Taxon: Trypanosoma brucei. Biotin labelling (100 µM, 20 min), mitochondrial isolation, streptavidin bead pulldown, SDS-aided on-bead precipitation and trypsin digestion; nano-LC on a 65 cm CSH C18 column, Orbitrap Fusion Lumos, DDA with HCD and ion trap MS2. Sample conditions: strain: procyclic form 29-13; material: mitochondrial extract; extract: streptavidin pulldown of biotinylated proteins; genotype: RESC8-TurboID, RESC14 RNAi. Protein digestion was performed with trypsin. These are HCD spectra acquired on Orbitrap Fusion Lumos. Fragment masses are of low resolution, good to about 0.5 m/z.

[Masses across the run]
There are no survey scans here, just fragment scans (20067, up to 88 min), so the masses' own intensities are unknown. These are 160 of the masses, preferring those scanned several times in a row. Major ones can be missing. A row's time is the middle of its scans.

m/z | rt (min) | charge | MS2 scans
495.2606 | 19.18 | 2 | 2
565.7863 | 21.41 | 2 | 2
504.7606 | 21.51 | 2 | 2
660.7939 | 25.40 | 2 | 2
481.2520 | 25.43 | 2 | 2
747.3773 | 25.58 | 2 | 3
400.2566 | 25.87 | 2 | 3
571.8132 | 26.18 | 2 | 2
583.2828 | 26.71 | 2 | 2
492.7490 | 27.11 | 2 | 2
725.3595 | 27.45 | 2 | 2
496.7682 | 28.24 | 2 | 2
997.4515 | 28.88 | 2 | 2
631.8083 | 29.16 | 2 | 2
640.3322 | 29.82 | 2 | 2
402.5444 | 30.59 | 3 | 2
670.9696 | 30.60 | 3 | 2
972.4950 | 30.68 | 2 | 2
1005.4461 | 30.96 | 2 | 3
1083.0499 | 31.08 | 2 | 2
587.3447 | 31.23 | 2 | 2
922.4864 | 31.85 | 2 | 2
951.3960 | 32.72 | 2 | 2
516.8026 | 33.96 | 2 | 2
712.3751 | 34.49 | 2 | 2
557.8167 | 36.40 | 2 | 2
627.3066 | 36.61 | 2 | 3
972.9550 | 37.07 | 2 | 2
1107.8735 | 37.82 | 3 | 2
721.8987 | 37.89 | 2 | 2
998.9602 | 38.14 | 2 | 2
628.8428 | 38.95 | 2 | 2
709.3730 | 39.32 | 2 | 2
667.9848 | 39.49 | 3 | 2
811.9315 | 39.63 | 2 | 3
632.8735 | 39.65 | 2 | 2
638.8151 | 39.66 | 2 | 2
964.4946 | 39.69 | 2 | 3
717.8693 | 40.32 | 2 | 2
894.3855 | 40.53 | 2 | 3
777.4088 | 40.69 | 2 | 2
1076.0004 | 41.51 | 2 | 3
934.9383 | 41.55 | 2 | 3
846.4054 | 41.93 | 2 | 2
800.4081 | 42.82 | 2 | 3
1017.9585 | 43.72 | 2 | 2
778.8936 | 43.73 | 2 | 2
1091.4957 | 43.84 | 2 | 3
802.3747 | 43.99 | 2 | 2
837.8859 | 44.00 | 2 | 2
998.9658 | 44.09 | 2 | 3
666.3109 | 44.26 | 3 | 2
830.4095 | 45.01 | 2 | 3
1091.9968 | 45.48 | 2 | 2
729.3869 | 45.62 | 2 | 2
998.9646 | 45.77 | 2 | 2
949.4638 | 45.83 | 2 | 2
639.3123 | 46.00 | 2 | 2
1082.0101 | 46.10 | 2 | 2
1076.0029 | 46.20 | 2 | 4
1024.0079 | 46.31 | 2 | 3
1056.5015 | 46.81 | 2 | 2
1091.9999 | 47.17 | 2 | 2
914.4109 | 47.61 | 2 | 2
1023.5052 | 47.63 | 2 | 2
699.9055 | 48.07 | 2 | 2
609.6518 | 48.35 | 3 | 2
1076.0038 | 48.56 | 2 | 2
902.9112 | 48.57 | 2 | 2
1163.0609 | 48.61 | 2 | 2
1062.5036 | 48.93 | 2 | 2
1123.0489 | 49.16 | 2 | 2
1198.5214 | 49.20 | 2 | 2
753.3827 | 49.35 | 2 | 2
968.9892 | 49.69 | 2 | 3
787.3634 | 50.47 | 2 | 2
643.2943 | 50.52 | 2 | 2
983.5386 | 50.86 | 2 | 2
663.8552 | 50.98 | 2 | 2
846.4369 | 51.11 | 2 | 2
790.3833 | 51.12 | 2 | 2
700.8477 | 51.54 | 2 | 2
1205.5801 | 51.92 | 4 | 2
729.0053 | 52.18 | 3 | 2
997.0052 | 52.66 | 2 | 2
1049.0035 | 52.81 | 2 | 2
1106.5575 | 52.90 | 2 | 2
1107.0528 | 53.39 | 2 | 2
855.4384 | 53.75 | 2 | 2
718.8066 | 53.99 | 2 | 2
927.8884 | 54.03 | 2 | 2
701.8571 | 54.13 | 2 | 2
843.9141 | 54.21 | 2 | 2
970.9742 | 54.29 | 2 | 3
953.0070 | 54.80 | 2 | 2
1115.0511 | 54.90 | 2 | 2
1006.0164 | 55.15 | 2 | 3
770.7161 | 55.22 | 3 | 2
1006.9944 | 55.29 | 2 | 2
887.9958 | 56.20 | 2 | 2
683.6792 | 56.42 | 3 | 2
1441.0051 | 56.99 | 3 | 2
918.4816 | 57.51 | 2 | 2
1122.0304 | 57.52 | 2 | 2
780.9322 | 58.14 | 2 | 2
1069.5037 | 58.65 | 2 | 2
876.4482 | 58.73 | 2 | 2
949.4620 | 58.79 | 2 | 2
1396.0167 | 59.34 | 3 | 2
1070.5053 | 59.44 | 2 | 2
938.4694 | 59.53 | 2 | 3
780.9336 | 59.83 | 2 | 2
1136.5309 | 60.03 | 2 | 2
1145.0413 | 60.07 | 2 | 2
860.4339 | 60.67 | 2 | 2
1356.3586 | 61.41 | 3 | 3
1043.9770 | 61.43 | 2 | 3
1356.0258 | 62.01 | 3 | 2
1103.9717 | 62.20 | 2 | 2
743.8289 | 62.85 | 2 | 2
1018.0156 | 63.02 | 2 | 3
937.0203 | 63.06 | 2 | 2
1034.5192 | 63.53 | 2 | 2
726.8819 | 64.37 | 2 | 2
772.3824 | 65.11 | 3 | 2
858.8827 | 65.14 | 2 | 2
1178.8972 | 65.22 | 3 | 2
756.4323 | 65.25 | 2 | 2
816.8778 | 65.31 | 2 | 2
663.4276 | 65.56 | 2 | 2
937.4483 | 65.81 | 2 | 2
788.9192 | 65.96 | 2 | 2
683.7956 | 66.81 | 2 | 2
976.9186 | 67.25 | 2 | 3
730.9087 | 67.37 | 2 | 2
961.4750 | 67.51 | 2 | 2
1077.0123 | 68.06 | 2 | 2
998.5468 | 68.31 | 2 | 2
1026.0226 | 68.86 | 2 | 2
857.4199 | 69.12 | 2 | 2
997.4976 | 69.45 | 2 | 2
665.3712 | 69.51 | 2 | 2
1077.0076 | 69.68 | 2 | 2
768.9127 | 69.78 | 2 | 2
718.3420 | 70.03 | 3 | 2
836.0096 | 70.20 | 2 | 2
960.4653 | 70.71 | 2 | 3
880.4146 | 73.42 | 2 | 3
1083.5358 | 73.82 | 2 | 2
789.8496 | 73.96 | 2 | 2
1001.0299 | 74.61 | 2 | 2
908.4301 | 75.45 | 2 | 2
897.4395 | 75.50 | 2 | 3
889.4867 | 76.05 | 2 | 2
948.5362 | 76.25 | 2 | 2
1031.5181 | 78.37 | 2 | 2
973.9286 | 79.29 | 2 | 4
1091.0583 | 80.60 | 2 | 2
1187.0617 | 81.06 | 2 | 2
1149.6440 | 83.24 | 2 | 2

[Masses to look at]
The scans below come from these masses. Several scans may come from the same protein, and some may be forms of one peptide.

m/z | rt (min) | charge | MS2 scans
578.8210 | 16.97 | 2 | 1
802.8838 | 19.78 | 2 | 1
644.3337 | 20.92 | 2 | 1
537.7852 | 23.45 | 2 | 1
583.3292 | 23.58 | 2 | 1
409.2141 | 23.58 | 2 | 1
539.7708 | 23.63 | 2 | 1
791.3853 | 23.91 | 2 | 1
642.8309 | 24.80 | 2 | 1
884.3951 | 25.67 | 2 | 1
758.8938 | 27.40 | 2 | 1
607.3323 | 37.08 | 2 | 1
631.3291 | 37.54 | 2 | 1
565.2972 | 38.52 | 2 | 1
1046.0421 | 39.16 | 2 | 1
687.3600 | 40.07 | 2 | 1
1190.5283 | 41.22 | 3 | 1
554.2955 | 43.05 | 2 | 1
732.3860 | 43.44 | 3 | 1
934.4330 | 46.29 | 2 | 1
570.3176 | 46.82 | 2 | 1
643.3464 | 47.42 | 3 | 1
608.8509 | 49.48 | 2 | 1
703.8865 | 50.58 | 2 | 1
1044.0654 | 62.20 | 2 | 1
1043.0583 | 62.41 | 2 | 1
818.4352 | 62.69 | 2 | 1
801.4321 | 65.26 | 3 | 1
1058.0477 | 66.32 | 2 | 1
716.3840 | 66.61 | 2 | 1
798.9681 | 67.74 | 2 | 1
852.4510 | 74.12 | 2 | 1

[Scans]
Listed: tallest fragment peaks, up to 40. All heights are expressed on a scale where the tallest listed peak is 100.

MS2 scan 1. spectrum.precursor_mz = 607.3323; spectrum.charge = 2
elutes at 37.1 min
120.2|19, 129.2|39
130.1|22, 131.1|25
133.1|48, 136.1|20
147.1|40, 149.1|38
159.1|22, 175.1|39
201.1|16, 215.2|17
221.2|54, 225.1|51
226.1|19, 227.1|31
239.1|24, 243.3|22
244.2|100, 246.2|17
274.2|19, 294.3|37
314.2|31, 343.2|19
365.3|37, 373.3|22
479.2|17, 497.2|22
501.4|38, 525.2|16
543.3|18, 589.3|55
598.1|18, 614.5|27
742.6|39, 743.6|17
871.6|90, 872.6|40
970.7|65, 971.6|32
Identified fragments: y1 (175.1) | y2 (274.2) | y3 (373.3) | y4 (501.4) | y5 (614.5) | y6 (742.6) | y7 (871.6) | y8 (970.7) | b2 (244.2) | b3 (343.2) | b2-NH3 (227.1) | y6+i (743.6) | y7+i (872.6) | y8+i (971.6)
Possible sequences:
#1 DQVEQIQVVR: near certain

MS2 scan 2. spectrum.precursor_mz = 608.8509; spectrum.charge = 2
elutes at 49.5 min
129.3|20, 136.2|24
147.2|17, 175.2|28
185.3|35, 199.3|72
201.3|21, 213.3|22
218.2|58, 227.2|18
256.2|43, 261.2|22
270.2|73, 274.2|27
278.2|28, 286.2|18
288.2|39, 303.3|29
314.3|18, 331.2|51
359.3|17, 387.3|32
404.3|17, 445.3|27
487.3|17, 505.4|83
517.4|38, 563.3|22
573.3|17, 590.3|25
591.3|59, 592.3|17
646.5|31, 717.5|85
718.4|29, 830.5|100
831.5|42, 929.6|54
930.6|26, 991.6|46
Identified fragments: y3 (404.3) | y4 (517.4) | y5 (646.5) | y6 (717.5) | y7 (830.5) | y8 (929.6) | b3 (288.2) | b4 (387.3) | b3-H2O (270.2) | a2 (147.2) | y1 or b2 (175.2) | a4 or y6²⁺ (359.3) | y6+i (718.4) | y7+i (831.5) | y8+i (930.6)
Possible sequences:
#1 SSIVLAELQTR: near certain

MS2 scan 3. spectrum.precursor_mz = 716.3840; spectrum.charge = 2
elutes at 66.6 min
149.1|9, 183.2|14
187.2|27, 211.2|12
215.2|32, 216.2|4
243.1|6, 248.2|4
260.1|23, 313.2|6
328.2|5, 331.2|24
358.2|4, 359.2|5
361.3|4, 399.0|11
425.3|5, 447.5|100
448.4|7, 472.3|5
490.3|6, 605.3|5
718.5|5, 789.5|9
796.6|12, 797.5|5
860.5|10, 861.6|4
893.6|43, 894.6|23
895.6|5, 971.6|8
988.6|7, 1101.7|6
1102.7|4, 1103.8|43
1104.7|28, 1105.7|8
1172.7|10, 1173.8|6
Identified fragments: y2 (248.2) | y3 (361.3) | y4 (490.3) | y5 (605.3) | y6 (718.5) | y7 (789.5) | y8 (860.5) | y9 (988.6) | y10 (1101.7) | y11 (1172.7) | b2 (260.1) | b3 (331.2) | y4-H2O (472.3) | y9-NH3 (971.6) | b2-NH3 (243.1) | b3-H2O (313.2) | y8+i (861.6) | y10+i (1102.7) | y11+i (1173.8)
Possible sequences:
#1 MQALQAALDELTK: near certain

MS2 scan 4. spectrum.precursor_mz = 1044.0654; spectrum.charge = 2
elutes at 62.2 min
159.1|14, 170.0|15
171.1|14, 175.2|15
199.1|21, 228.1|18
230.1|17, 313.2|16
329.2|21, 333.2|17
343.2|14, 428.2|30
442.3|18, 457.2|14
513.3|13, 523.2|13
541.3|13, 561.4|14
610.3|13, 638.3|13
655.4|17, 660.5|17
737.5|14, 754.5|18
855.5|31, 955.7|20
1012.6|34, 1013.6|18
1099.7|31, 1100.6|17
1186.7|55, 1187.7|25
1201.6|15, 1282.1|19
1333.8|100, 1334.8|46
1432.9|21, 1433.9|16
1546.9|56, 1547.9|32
Identified fragments: y1 (175.2) | y5 (561.4) | y6 (660.5) | y9 (955.7) | y10 (1012.6) | y11 (1099.7) | y12 (1186.7) | y13 (1333.8) | y14 (1432.9) | y15 (1546.9) | b2 (199.1) | b3 (313.2) | b4 (428.2) | b5 (541.3) | b6 (655.4) | b7 (754.5) | y3-H2O (343.2) | y4-H2O (442.3) | b5-H2O (523.2) | b6-NH3 (638.3) | b7-NH3 (737.5) | a12 (1201.6) | y10+i (1013.6) | y11+i (1100.6) | y12+i (1187.7) | y13+i (1334.8) | y14+i (1433.9) | y15+i (1547.9)
Possible sequences:
#1 VVNDINVFSSGPVVVTVADR: near certain

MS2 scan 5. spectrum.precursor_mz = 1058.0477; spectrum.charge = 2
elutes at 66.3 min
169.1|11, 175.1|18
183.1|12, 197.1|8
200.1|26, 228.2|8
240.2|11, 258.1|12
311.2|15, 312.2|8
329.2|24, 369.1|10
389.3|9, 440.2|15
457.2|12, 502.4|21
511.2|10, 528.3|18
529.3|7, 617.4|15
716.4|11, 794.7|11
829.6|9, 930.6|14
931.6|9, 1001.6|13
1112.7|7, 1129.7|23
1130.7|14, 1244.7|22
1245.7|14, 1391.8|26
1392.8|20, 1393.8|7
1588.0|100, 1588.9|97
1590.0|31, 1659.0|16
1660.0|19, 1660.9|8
Identified fragments: y1 (175.1) | y3 (389.3) | y4 (502.4) | y5 (617.4) | y6 (716.4) | y7 (829.6) | y8 (930.6) | y9 (1001.6) | y10 (1129.7) | y11 (1244.7) | y12 (1391.8) | y14 (1588.0) | y14²⁺ (794.7) | y15 (1659.0) | b2 (200.1) | b3 (329.2) | b4 (457.2) | b5 (528.3) | y10-NH3 (1112.7) | b2-NH3 (183.1) | b3-H2O (311.2) | b4-NH3 (440.2) | b5-NH3 (511.2) | b5+i (529.3) | y8+i (931.6) | y10+i (1130.7) | y11+i (1245.7) | y12+i (1392.8) | y14+i (1588.9) | y15+i (1660.0)
Possible sequences:
#1 AQEQAPVFDQATLVDIVDR: near certain

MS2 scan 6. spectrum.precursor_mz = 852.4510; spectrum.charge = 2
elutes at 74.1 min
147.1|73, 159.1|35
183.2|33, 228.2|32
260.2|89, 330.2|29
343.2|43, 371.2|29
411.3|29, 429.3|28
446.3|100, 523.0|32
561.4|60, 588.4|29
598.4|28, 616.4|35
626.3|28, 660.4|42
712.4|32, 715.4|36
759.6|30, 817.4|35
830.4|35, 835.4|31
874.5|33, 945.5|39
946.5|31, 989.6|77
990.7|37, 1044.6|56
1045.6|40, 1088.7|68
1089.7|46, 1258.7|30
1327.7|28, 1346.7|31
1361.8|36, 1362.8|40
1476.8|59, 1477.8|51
Identified fragments: y1 (147.1) | y2 (260.2) | y4 (446.3) | y5 (561.4) | y6 (660.4) | y7 (759.6) | y8 (874.5) | y9 (989.6) | y10 (1088.7) | y12 (1361.8) | y13 (1476.8) | b2 (228.2) | b3 (343.2) | b5 (616.4) | b6 (715.4) | b7 (830.4) | b8 (945.5) | b9 (1044.6) | b9²⁺ (523.0) | b11 (1258.7) | y4-NH3 (429.3) | y7-H2O²⁺ (371.2) | b5-H2O (598.4) | b12-H2O (1327.7) | a5 (588.4) | imm(W) (159.1) | y9+i (990.7) | b9+i (1045.6) | y10+i (1089.7) | y13+i (1477.8)
Possible sequences:
#1 KVDSWVDDVVDSVLK: near certain

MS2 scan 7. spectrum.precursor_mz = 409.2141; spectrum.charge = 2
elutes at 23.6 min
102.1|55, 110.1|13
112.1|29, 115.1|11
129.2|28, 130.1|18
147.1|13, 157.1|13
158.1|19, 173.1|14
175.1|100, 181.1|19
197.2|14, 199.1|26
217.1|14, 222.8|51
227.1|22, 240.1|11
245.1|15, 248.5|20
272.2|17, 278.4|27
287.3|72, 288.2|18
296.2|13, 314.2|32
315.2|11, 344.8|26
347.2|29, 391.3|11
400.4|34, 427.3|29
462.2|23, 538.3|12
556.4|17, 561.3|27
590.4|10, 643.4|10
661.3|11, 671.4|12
Identified fragments: y1 (175.1) | y3 (391.3) | y4 (462.2) | y5 (590.4) | b4 (427.3) | b6 (643.4) | y1-H2O (157.1) | y1-NH3 (158.1) | y4-H2O²⁺ (222.8) | parent-H2O²⁺ (400.4)
Possible sequences:
#1 NLQASER: toss-up

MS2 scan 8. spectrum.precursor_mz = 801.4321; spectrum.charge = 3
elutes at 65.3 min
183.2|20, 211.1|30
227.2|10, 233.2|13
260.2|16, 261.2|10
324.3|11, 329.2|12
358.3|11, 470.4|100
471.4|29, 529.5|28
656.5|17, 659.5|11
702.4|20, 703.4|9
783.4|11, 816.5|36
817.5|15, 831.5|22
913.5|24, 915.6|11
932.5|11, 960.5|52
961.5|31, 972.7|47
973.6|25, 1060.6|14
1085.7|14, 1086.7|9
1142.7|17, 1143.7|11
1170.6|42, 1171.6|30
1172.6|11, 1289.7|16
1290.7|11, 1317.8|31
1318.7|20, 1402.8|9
Identified fragments: y2 (260.2) | y4 (470.4) | y6 (656.5) | y7 (816.5) | y8 (915.6) | y9 (972.7) | y10 (1085.7) | b6 (702.4) | b7 (831.5) | b8 (960.5) | b9²⁺ (529.5) | b10 (1170.6) | b11 (1317.8) | b11²⁺ (659.5) | a8 (932.5) | y4+i (471.4) | b6+i (703.4) | y7+i (817.5) | b8+i (961.5) | y9+i (973.6) | y10+i (1086.7) | b10+i (1171.6) | b11+i (1318.7)
Possible sequences:
#1 LRESTDEEPLFIGVC[+57.0215]SVPLIK: near certain

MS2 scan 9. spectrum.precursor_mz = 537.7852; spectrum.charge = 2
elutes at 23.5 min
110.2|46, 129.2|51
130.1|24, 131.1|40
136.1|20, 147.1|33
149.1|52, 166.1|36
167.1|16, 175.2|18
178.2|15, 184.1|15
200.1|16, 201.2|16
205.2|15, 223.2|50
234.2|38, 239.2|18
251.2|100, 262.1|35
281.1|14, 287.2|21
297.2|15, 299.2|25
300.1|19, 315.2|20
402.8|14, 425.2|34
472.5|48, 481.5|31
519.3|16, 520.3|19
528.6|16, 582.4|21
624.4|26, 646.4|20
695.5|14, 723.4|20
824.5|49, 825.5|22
Identified fragments: y1 (147.1) | y2 (262.1) | y3 (425.2) | y5 (624.4) | y6 (723.4) | y7 (824.5) | y8²⁺ (481.5) | b2 (251.2) | y1-H2O (129.2) | a2 (223.2) | parent-H2O²⁺ (528.6) | imm(H) (110.2) | imm(Y) (136.1) | y7+i (825.5)
Possible sequences:
#1 LHTVAQYDK: near certain

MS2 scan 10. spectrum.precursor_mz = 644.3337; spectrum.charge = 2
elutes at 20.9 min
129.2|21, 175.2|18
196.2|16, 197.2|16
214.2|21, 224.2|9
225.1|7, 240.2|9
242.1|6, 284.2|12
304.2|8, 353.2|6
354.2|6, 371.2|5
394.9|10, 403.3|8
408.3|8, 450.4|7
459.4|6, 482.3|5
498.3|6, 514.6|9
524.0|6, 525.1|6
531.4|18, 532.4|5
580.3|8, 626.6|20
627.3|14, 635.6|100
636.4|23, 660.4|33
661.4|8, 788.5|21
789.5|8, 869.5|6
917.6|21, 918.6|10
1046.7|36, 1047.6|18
Identified fragments: y1 (175.2) | y2 (304.2) | y3 (403.3) | y4 (531.4) | y5 (660.4) | y6 (788.5) | y6²⁺ (394.9) | y7 (917.6) | y7²⁺ (459.4) | y8 (1046.7) | y8²⁺ (524.0) | y9²⁺ (580.3) | b2 (242.1) | b3 (371.2) | y7-H2O²⁺ (450.4) | b2-H2O (224.2) | b3-H2O (353.2) | b3-NH3 (354.2) | b4-H2O (482.3) | a2 (214.2) | parent-H2O²⁺ (635.6) | y4+i (532.4) | y5+i (661.4) | y6+i (789.5) | y7+i (918.6) | y8+i (1047.6)
Possible sequences:
#1 QLEEKEQVER: near certain

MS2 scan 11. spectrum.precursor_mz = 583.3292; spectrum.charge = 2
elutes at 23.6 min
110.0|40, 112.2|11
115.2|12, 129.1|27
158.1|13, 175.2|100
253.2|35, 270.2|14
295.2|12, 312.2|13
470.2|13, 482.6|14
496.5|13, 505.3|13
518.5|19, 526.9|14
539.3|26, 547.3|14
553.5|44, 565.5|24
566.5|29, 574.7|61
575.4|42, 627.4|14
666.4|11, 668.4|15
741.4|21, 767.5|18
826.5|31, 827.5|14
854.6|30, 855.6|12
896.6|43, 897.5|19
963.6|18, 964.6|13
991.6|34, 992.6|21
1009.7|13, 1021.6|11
Identified fragments: y1 (175.2) | y2 (312.2) | y4 (539.3) | y5 (668.4) | y6 (767.5) | y7 (896.6) | y8²⁺ (526.9) | b2 (270.2) | b5 (627.4) | b6 (741.4) | b7 (854.6) | b8 (991.6) | b8²⁺ (496.5) | y1-NH3 (158.1) | y2-NH3 (295.2) | b2-NH3 (253.2) | a8 (963.6) | parent-H2O²⁺ (574.7) | imm(H) (110.0) | b7+i (855.6) | y7+i (897.5) | b8+i (992.6)
Possible sequences:
#1 LREVENLHR: near certain

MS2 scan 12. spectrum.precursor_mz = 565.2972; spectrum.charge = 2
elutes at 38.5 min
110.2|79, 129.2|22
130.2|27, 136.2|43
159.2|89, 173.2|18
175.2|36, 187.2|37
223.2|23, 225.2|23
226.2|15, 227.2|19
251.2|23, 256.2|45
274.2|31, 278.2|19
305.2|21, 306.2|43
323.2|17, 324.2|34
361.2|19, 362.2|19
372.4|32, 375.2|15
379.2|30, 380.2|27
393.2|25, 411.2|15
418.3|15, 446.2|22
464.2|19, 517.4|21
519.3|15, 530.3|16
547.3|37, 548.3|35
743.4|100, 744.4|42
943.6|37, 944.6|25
Identified fragments: y1 (175.2) | y3 (418.3) | y4 (517.4) | y6 (743.4) | y6²⁺ (372.4) | y8 (943.6) | b2 (187.2) | b3 (274.2) | b3-H2O (256.2) | a2 (159.2) | y6+i (744.4) | y8+i (944.6)
Possible sequences:
#1 SVSLPEVNER: near certain

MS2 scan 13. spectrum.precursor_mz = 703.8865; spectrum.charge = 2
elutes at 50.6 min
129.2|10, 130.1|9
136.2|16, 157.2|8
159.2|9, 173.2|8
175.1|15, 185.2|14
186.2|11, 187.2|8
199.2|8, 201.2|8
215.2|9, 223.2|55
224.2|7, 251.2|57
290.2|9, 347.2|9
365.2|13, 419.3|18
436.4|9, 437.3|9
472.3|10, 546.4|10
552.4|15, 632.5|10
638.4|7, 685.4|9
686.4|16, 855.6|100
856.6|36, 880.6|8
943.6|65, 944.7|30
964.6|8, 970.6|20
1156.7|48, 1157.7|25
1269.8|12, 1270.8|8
Identified fragments: y1 (175.1) | y6 (546.4) | y9 (855.6) | y10 (970.6) | y11 (1156.7) | y12 (1269.8) | b2 (251.2) | b3 (437.3) | b4 (552.4) | y1-H2O (157.2) | y5-NH3 (472.3) | b3-H2O (419.3) | a2 (223.2) | imm(W) (159.2) | y9+i (856.6) | y11+i (1157.7) | y12+i (1270.8)
Possible sequences:
#1 HLWDPIVGAGVSR: near certain

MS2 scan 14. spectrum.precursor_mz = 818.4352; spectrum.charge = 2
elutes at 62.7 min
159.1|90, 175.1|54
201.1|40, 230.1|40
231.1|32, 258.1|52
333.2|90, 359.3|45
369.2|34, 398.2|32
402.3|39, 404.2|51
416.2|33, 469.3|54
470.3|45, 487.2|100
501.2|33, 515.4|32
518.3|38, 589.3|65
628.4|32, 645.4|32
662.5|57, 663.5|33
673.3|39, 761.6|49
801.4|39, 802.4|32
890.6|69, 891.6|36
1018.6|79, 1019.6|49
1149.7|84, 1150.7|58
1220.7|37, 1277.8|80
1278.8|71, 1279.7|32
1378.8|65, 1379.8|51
Identified fragments: y1 (175.1) | y3 (402.3) | y4 (515.4) | y5 (662.5) | y6 (761.6) | y7 (890.6) | y8 (1018.6) | y9 (1149.7) | y10 (1220.7) | y11 (1277.8) | y12 (1378.8) | b2 (159.1) | b3 (258.1) | b4 (359.3) | b5 (416.2) | b6 (487.2) | b5-H2O (398.2) | b6-H2O (469.3) | a3 (230.1) | y7+i (891.6) | y8+i (1019.6) | y9+i (1150.7) | y11+i (1278.8) | y12+i (1379.8)
Possible sequences:
#1 SAVTGAMQEVFLQVR: near certain

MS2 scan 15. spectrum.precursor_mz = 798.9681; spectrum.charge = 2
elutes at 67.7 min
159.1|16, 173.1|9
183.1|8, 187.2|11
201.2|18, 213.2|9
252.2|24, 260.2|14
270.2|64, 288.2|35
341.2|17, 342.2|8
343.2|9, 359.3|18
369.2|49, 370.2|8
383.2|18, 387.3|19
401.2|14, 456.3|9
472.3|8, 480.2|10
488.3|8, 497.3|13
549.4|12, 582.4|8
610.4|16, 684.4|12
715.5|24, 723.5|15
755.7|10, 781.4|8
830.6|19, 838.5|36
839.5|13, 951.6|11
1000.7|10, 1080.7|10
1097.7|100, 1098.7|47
Identified fragments: none
Possible sequences: no peptide assigned

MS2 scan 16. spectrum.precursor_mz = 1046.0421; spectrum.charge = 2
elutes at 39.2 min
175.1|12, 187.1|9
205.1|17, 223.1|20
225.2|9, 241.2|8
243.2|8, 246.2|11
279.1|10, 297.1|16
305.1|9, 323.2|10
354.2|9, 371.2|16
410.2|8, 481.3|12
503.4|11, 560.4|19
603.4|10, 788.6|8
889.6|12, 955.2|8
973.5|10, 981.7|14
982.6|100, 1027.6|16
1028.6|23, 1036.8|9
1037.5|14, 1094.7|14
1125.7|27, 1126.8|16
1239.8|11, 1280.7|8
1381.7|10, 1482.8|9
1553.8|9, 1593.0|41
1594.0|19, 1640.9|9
Identified fragments: y1 (175.1) | y4 (503.4) | y9 (1028.6) | y10 (1125.7) | y11 (1239.8) | y14 (1593.0) | y16²⁺ (889.6) | b2 (243.2) | b4 (371.2) | b2-H2O (225.2) | b3-NH3 (297.1) | b4-NH3 (354.2) | b5-H2O (481.3) | y10+i (1126.8) | y14+i (1594.0)
Possible sequences:
#1 QNAGQPQQNPALQNVNLTR: near certain

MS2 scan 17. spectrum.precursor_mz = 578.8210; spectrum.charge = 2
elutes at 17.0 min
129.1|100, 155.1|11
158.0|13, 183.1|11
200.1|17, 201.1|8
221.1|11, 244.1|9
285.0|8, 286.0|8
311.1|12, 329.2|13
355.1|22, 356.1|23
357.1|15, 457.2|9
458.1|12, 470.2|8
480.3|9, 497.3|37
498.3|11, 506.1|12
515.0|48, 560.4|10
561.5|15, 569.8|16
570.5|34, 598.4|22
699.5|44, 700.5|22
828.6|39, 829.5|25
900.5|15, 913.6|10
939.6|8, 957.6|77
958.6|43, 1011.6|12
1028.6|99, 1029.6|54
Identified fragments: y2 (244.1) | y4 (497.3) | y5 (598.4) | y6 (699.5) | y7 (828.6) | y8 (957.6) | y9 (1028.6) | y9²⁺ (515.0) | b2 (200.1) | b3 (329.2) | b4 (458.1) | b8 (913.6) | y1-H2O (129.1) | y4-NH3 (480.3) | y8-H2O (939.6) | y9-NH3 (1011.6) | b2-NH3 (183.1) | b3-H2O (311.1) | parent-H2O²⁺ (569.8) | y4+i (498.3) | y6+i (700.5) | y7+i (829.5) | y8+i (958.6) | y9+i (1029.6)
Possible sequences:
#1 KAEETTPRPK: near certain

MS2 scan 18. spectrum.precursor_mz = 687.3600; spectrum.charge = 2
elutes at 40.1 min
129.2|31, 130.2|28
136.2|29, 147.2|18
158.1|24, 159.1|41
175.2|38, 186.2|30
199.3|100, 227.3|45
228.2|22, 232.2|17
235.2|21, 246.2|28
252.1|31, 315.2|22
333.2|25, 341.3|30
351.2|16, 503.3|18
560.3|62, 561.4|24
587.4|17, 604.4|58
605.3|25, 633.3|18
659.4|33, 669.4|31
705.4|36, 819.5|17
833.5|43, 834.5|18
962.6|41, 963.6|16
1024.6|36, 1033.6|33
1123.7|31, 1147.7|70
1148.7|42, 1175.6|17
Identified fragments: y1 (175.2) | y2 (232.2) | y5 (604.4) | y6 (705.4) | y7 (833.5) | y8 (962.6) | y9 (1033.6) | y10 (1147.7) | b2 (227.3) | b3 (341.3) | b6 (669.4) | y1-NH3 (158.1) | y5-NH3 (587.4) | a2 (199.3) | y5+i (605.3) | y7+i (834.5) | y8+i (963.6) | y10+i (1148.7)
Possible sequences:
#1 LINAEQTPFQGR: very likely

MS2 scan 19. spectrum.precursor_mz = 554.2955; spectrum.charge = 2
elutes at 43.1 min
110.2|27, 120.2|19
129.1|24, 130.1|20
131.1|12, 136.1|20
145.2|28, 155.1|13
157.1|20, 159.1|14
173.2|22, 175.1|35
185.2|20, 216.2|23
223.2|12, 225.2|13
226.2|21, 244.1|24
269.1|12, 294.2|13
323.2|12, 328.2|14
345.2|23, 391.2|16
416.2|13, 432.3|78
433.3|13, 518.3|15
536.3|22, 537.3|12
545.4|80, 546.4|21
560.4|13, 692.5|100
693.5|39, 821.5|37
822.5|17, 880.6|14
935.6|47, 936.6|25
Identified fragments: y1 (175.1) | y3 (345.2) | y4 (432.3) | y6 (692.5) | y7 (821.5) | y8 (935.6) | b2 (173.2) | b4 (416.2) | y1-H2O (157.1) | y3-NH3 (328.2) | b2-H2O (155.1) | b3-H2O (269.1) | a2 (145.2) | imm(F) (120.2) | y4+i (433.3) | y6+i (693.5) | y7+i (822.5) | y8+i (936.6)
Possible sequences:
#1 ATNEFISGIR: near certain

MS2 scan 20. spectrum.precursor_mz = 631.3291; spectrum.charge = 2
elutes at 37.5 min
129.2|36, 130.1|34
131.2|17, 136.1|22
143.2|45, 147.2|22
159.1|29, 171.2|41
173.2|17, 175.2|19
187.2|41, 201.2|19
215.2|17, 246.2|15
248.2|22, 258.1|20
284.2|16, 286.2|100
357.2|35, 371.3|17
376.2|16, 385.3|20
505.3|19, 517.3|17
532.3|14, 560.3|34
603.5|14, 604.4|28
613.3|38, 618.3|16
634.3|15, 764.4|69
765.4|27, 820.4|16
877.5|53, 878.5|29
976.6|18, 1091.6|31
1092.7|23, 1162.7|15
Identified fragments: y1 (147.2) | y4 (517.3) | y5 (604.4) | y6 (764.4) | y7 (877.5) | y8 (976.6) | y9 (1091.6) | y10 (1162.7) | b2 (171.2) | b3 (286.2) | b4 (385.3) | y1-H2O (129.2) | y3-NH3 (371.3) | a2 (143.2) | a3 (258.1) | a4 (357.2) | y6+i (765.4) | y7+i (878.5) | y9+i (1092.7)
Possible sequences:
#1 VADVIC[+57.0215]SEQLK: near certain

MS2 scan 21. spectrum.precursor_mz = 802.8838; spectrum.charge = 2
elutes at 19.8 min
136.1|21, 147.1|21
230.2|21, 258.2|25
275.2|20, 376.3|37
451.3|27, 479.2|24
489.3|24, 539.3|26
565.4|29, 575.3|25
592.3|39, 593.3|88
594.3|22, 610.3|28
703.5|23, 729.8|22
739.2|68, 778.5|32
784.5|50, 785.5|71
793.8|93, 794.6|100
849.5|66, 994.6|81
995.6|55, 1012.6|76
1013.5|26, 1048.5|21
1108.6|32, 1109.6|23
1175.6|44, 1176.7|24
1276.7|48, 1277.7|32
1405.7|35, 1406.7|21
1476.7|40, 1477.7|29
Identified fragments: y1 (147.1) | y4 (489.3) | y7 (778.5) | y8 (849.5) | y9 (1012.6) | y10 (1175.6) | y11 (1276.7) | y12 (1405.7) | y12²⁺ (703.5) | y13 (1476.7) | y13²⁺ (739.2) | b5 (593.3) | y2-H2O (258.2) | b5-H2O (575.3) | a5 (565.4) | parent-H2O²⁺ (793.8) | imm(Y) (136.1) | b5+i (594.3) | y9+i (1013.5) | y10+i (1176.7) | y11+i (1277.7) | y12+i (1406.7) | y13+i (1477.7)
Possible sequences:
#1 KAETYYASSDRGEK: near certain

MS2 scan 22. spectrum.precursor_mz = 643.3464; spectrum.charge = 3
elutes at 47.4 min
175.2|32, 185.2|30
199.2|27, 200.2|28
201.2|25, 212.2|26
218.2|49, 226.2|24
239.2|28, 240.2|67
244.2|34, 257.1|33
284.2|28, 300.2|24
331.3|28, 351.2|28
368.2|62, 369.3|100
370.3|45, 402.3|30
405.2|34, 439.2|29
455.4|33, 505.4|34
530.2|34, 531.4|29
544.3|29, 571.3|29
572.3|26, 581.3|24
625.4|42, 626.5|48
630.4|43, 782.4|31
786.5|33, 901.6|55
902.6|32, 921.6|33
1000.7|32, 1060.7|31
Identified fragments: y2 (218.2) | y3 (331.3) | y4 (402.3) | y5 (531.4) | y6 (630.4) | y8 (786.5) | y9 (901.6) | y10 (1000.7) | b2 (257.1) | y2-H2O (200.2) | b2-H2O (239.2) | b2-NH3 (240.2) | b3-NH3 (368.2) | b4-NH3 (439.2) | b7-H2O (782.4) | b9-H2O²⁺ (505.4) | y9+i (902.6)
Possible sequences:
#1 QQQATQDKVDGVVEALAK: near certain

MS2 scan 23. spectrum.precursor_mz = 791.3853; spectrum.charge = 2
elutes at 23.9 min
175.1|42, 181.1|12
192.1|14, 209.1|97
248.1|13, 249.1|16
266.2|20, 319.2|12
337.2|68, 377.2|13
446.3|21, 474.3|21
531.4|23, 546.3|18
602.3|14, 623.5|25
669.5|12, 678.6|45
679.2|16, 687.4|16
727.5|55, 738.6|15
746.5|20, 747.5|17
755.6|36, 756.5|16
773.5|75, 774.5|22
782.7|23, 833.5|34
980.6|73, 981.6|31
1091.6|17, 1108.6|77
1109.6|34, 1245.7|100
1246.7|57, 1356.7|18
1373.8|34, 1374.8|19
Identified fragments: y1 (175.1) | y4 (531.4) | y6 (746.5) | y7 (833.5) | y8 (980.6) | y9 (1108.6) | y10 (1245.7) | y10²⁺ (623.5) | y11 (1373.8) | y11²⁺ (687.4) | b2 (209.1) | b3 (337.2) | b4 (474.3) | b5 (602.3) | y9-NH3 (1091.6) | y11-NH3 (1356.7) | y11-H2O²⁺ (678.6) | b2-NH3 (192.1) | b3-H2O (319.2) | a2 (181.1) | a4 (446.3) | parent-H2O²⁺ (782.7) | y8+i (981.6) | y9+i (1109.6) | y10+i (1246.7) | y11+i (1374.8)
Possible sequences:
#1 AHQHQFSSQLQDR: near certain

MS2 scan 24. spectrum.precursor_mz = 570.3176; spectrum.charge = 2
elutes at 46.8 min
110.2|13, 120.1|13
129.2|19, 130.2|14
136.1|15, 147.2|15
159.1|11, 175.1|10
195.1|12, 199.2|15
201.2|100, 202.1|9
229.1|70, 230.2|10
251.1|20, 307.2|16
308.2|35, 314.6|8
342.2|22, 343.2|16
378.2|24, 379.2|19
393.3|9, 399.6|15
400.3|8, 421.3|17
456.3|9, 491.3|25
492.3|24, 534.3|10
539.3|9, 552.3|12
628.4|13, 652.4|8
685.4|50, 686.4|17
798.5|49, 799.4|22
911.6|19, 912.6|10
Identified fragments: y1 (147.2) | y2 (307.2) | y3 (378.2) | y4 (491.3) | y5 (628.4) | y6 (685.4) | y7 (798.5) | y8 (911.6) | y8²⁺ (456.3) | b2 (229.1) | b3 (342.2) | y1-H2O (129.2) | a2 (201.2) | imm(H) (110.2) | y6+i (686.4) | y7+i (799.4) | y8+i (912.6)
Possible sequences:
#1 DLILGHLAC[+57.0215]K: near certain

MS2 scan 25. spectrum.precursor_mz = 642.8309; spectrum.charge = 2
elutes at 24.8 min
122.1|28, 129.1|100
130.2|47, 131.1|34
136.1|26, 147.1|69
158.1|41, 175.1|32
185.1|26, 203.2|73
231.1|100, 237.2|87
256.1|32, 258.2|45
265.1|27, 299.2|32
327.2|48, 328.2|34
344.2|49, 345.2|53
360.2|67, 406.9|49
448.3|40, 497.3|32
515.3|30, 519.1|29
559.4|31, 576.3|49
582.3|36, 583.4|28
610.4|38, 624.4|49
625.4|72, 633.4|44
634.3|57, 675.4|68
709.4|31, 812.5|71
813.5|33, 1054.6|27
Identified fragments: y1 (147.1) | y4 (448.3) | y5 (576.3) | y6 (675.4) | y7 (812.5) | y7²⁺ (406.9) | y9 (1054.6) | b2 (231.1) | b3 (360.2) | b5 (610.4) | b6 (709.4) | y1-H2O (129.1) | y9-H2O²⁺ (519.1) | a2 (203.2) | y7+i (813.5)
Possible sequences:
#1 TEELHVQTAEK: near certain

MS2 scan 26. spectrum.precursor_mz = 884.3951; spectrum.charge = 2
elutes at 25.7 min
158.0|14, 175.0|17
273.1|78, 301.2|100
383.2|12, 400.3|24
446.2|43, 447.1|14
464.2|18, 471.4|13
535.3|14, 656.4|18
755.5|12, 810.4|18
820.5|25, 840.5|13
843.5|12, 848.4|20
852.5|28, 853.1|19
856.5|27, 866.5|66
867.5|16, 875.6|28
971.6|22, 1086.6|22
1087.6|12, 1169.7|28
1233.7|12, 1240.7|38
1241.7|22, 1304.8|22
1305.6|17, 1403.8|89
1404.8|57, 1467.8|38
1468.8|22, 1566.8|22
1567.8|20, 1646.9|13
Identified fragments: y1 (175.0) | y3 (400.3) | y4 (471.4) | y6 (656.4) | y7 (755.5) | y8 (856.5) | y9 (971.6) | y10 (1086.6) | y11 (1233.7) | y12 (1304.8) | y13 (1467.8) | b2 (301.2) | b3 (464.2) | b4 (535.3) | b3-H2O (446.2) | a2 (273.1) | parent-H2O²⁺ (875.6) | b3-H2O+i (447.1) | y10+i (1087.6) | y12+i (1305.6) | y13+i (1468.8)
Possible sequences:
#1 HYYAM[+15.9949]DDTVANAPQR: near certain

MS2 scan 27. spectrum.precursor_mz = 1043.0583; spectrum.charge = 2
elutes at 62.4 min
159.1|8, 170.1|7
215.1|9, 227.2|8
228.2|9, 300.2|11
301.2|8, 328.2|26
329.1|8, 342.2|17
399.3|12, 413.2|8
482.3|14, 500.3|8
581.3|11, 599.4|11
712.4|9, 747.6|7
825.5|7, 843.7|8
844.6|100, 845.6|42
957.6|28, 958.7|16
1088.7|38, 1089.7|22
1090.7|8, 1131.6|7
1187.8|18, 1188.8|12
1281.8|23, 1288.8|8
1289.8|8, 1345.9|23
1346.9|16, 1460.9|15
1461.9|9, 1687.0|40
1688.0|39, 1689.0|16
Identified fragments: y7 (747.6) | y8 (844.6) | y9 (957.6) | y10 (1088.7) | y11 (1187.8) | y12 (1288.8) | y13 (1345.9) | y14 (1460.9) | y16 (1687.0) | b2 (215.1) | b3 (328.2) | b4 (399.3) | a3 (300.2) | a7 (712.4) | y8+i (845.6) | y9+i (958.7) | y10+i (1089.7) | y11+i (1188.8) | y12+i (1289.8) | y13+i (1346.9) | y14+i (1461.9) | y16+i (1688.0)
Possible sequences:
#1 VDIAPEDGTVMLPGSITITR: near certain

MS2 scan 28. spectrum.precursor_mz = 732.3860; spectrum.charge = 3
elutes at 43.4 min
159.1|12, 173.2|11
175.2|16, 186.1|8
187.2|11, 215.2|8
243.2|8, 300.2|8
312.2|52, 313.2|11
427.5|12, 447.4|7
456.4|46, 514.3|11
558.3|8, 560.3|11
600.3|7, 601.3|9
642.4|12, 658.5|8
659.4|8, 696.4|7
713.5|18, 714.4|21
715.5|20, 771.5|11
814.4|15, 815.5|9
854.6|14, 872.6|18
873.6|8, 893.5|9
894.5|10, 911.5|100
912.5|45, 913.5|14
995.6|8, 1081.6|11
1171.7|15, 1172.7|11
Identified fragments: y1 (175.2) | y2 (312.2) | y4 (514.3) | y5 (642.4) | y6 (713.5) | y7 (814.4) | y8 (911.5) | y8²⁺ (456.4) | y10 (1081.6) | b2 (173.2) | b6 (658.5) | b7 (771.5) | b8 (872.6) | b11 (1171.7) | y6-NH3 (696.4) | y8-H2O (893.5) | y8-NH3 (894.5) | y8-H2O²⁺ (447.4) | b8-H2O (854.6) | y7+i (815.5) | b8+i (873.6) | y8+i (912.5) | b11+i (1172.7)
Possible sequences:
#1 TAVKEELTLEGLPTAQSDHR: near certain

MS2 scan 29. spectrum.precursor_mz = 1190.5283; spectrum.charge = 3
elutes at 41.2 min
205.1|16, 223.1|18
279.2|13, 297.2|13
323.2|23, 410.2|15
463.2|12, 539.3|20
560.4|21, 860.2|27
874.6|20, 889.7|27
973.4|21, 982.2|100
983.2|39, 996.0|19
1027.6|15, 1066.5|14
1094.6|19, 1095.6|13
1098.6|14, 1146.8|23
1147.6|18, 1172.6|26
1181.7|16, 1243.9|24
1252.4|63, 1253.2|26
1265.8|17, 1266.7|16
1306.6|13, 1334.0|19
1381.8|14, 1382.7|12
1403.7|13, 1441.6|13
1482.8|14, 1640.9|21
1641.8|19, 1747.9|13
Identified fragments: y4 (539.3) | y9 (1098.6) | y11 (1306.6) | y15 (1747.9) | y15²⁺ (874.6) | y18²⁺ (996.0) | y23²⁺ (1252.4) | y24²⁺ (1334.0) | y24³⁺ (889.7) | y26²⁺ (1441.6) | b9 (1066.5) | y12-NH3 (1403.7) | y25-H2O²⁺ (1381.8)
Possible sequences:
#1 LDDNTETNYPINTSGGEPTENHADTDLDTQYK with an M+1 precursor: toss-up
#2 LDDNTETNYPIN[+0.9840]TSGGEPTENHADTDLDTQYK: long shot

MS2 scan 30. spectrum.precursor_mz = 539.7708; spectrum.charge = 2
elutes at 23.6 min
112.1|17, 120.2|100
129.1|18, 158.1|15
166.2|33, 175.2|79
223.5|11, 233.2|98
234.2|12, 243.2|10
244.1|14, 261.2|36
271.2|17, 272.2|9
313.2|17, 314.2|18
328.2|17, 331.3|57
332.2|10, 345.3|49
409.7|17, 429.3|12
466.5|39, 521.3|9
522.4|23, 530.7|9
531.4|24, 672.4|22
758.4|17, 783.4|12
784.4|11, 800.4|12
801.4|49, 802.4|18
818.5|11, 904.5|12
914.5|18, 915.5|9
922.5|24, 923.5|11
Identified fragments: none
Possible sequences: unidentified

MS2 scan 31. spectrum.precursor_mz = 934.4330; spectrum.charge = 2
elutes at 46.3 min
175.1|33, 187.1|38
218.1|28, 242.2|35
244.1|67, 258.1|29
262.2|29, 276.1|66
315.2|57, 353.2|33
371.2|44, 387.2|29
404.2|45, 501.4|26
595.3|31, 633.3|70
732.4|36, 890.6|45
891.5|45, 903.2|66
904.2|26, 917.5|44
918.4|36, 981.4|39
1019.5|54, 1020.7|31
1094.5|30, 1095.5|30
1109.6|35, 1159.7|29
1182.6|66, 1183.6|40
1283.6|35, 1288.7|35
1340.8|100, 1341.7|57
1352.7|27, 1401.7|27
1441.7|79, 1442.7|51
Identified fragments: y1 (175.1) | y5 (595.3) | y8 (981.4) | y9 (1094.5) | b2 (276.1) | b3 (404.2) | b2-H2O (258.1) | b3-NH3 (387.2)
Possible sequences:
#1 FQQLEQLEQEESM[+15.9949]GR: very likely

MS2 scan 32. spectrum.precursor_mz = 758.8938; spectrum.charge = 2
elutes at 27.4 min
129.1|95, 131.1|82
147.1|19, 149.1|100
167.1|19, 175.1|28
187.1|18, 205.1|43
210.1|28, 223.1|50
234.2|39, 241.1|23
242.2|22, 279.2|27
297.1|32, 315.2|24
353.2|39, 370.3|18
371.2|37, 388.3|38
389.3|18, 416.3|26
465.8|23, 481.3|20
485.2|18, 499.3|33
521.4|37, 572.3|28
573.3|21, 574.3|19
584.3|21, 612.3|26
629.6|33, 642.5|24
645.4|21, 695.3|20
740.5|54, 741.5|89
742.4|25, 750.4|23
Identified fragments: y1 (147.1) | y2 (234.2) | y6 (741.5) | y6²⁺ (371.2) | b3 (370.3) | b4 (485.2) | b8²⁺ (521.4) | b10²⁺ (642.5) | y1-H2O (129.1) | b3-NH3 (353.2) | y6+i (742.4)
Possible sequences:
#1 KLQDYQHQLESK: near certain

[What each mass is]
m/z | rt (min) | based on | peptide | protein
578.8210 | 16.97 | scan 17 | KAEETTPRPK | Tb08.26N11.730
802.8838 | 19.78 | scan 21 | KAETYYASSDRGEK | Tb04.26G5.610
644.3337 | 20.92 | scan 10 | QLEEKEQVER | Flagellar attachment zone protein 1 conserved domain-containing protein (Q4GYE7)
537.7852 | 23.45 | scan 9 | LHTVAQYDK | Tb08.26N11.730
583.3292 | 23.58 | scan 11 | LREVENLHR | Flagellar attachment zone protein 1 conserved domain-containing protein (Q4GYE7)
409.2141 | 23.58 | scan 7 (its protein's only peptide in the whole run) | NLQASER (uncertain) | Tb05.28F8.60, if the peptide is right (rests on one peptide)
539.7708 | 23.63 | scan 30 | unlabelled | -
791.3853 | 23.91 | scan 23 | AHQHQFSSQLQDR | Uncharacterized protein (Q386I2)
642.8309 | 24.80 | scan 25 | TEELHVQTAEK | Uncharacterized protein (Q386I2)
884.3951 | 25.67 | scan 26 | HYYAM[+15.9949]DDTVANAPQR | Flagellar attachment zone protein 1 conserved domain-containing protein (Q4GYE7)
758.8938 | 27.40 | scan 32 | KLQDYQHQLESK | Uncharacterized protein (Q386I2)
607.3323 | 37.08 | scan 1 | DQVEQIQVVR | Uncharacterized protein (Q386I2)
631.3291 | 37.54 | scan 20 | VADVIC[+57.0215]SEQLK | Uncharacterized protein (Q386I2)
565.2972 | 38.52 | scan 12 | SVSLPEVNER | Flagellar attachment zone protein 1 conserved domain-containing protein (Q4GYE7)
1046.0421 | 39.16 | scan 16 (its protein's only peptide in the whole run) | QNAGQPQQNPALQNVNLTR | Tb03.27F10.290 (rests on one peptide)
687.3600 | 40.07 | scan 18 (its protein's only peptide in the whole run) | LINAEQTPFQGR | Trypanosoma Tc-38 (p38) protein domain-containing protein (Q384N1) (rests on one peptide)
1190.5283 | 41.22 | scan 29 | LDDNTETNYPINTSGGEPTENHADTDLDTQYK with an M+1 precursor (uncertain) | Tb08.26N11.730
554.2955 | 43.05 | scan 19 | ATNEFISGIR | Tb08.26N11.730
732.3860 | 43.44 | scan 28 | TAVKEELTLEGLPTAQSDHR | Tb08.26N11.730
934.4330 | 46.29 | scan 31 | FQQLEQLEQEESM[+15.9949]GR | Flagellar attachment zone protein 1 conserved domain-containing protein (Q4GYE7)
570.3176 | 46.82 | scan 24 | DLILGHLAC[+57.0215]K | Tb08.26N11.730
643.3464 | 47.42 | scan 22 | QQQATQDKVDGVVEALAK | Uncharacterized protein (Q386I2)
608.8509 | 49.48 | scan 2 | SSIVLAELQTR | Flagellar attachment zone protein 1 conserved domain-containing protein (Q4GYE7)
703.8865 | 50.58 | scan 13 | HLWDPIVGAGVSR | Tb08.26N11.730
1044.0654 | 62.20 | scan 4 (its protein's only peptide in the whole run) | VVNDINVFSSGPVVVTVADR | Tb05.45E22.590 (rests on one peptide)
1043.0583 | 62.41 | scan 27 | VDIAPEDGTVMLPGSITITR | Flagellar attachment zone protein 1 conserved domain-containing protein (Q4GYE7)
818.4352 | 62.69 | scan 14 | SAVTGAMQEVFLQVR | Uncharacterized protein (Q386I2)
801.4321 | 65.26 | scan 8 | LRESTDEEPLFIGVC[+57.0215]SVPLIK | Flagellar attachment zone protein 1 conserved domain-containing protein (Q4GYE7)
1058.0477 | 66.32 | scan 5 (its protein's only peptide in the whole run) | AQEQAPVFDQATLVDIVDR | EF-hand domain-containing protein (Q388A8) (rests on one peptide)
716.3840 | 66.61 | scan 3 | MQALQAALDELTK | Uncharacterized protein (Q386I2)
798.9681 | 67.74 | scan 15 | unlabelled | -
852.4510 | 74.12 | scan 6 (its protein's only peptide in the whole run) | KVDSWVDDVVDSVLK | Dynein light chain, putative (Q386E6) (rests on one peptide)

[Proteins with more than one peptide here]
- Scans 1, 3, 14, 20, 22, 23, 25 and 32: 8 peptides of Uncharacterized protein (Tb11.02.0800, Q386I2). These scans cover residues 196-206, 696-725, 732-741, 775-789, 912-922, 1085-1097 and 1241-1253 of its 1501 residues.
- Scans 2, 8, 10, 11, 12, 26, 27 and 31: 8 peptides of Flagellar attachment zone protein 1 conserved domain-containing protein (TB927.1.4310, Q4GYE7). These scans cover residues 11-30, 38-58, 813-821, 1042-1056, 1147-1172, 1193-1202 and 1263-1272 of its 1638 residues.
- Scans 9, 13, 17, 19, 24, 28 and 29: 7 peptides of Multidrug resistance protein A (Tb08.26N11.730, Q581W6). These scans cover residues 13-44, 94-113, 133-145, 437-446, 836-845, 1287-1296 and 1518-1526 of its 1581 residues.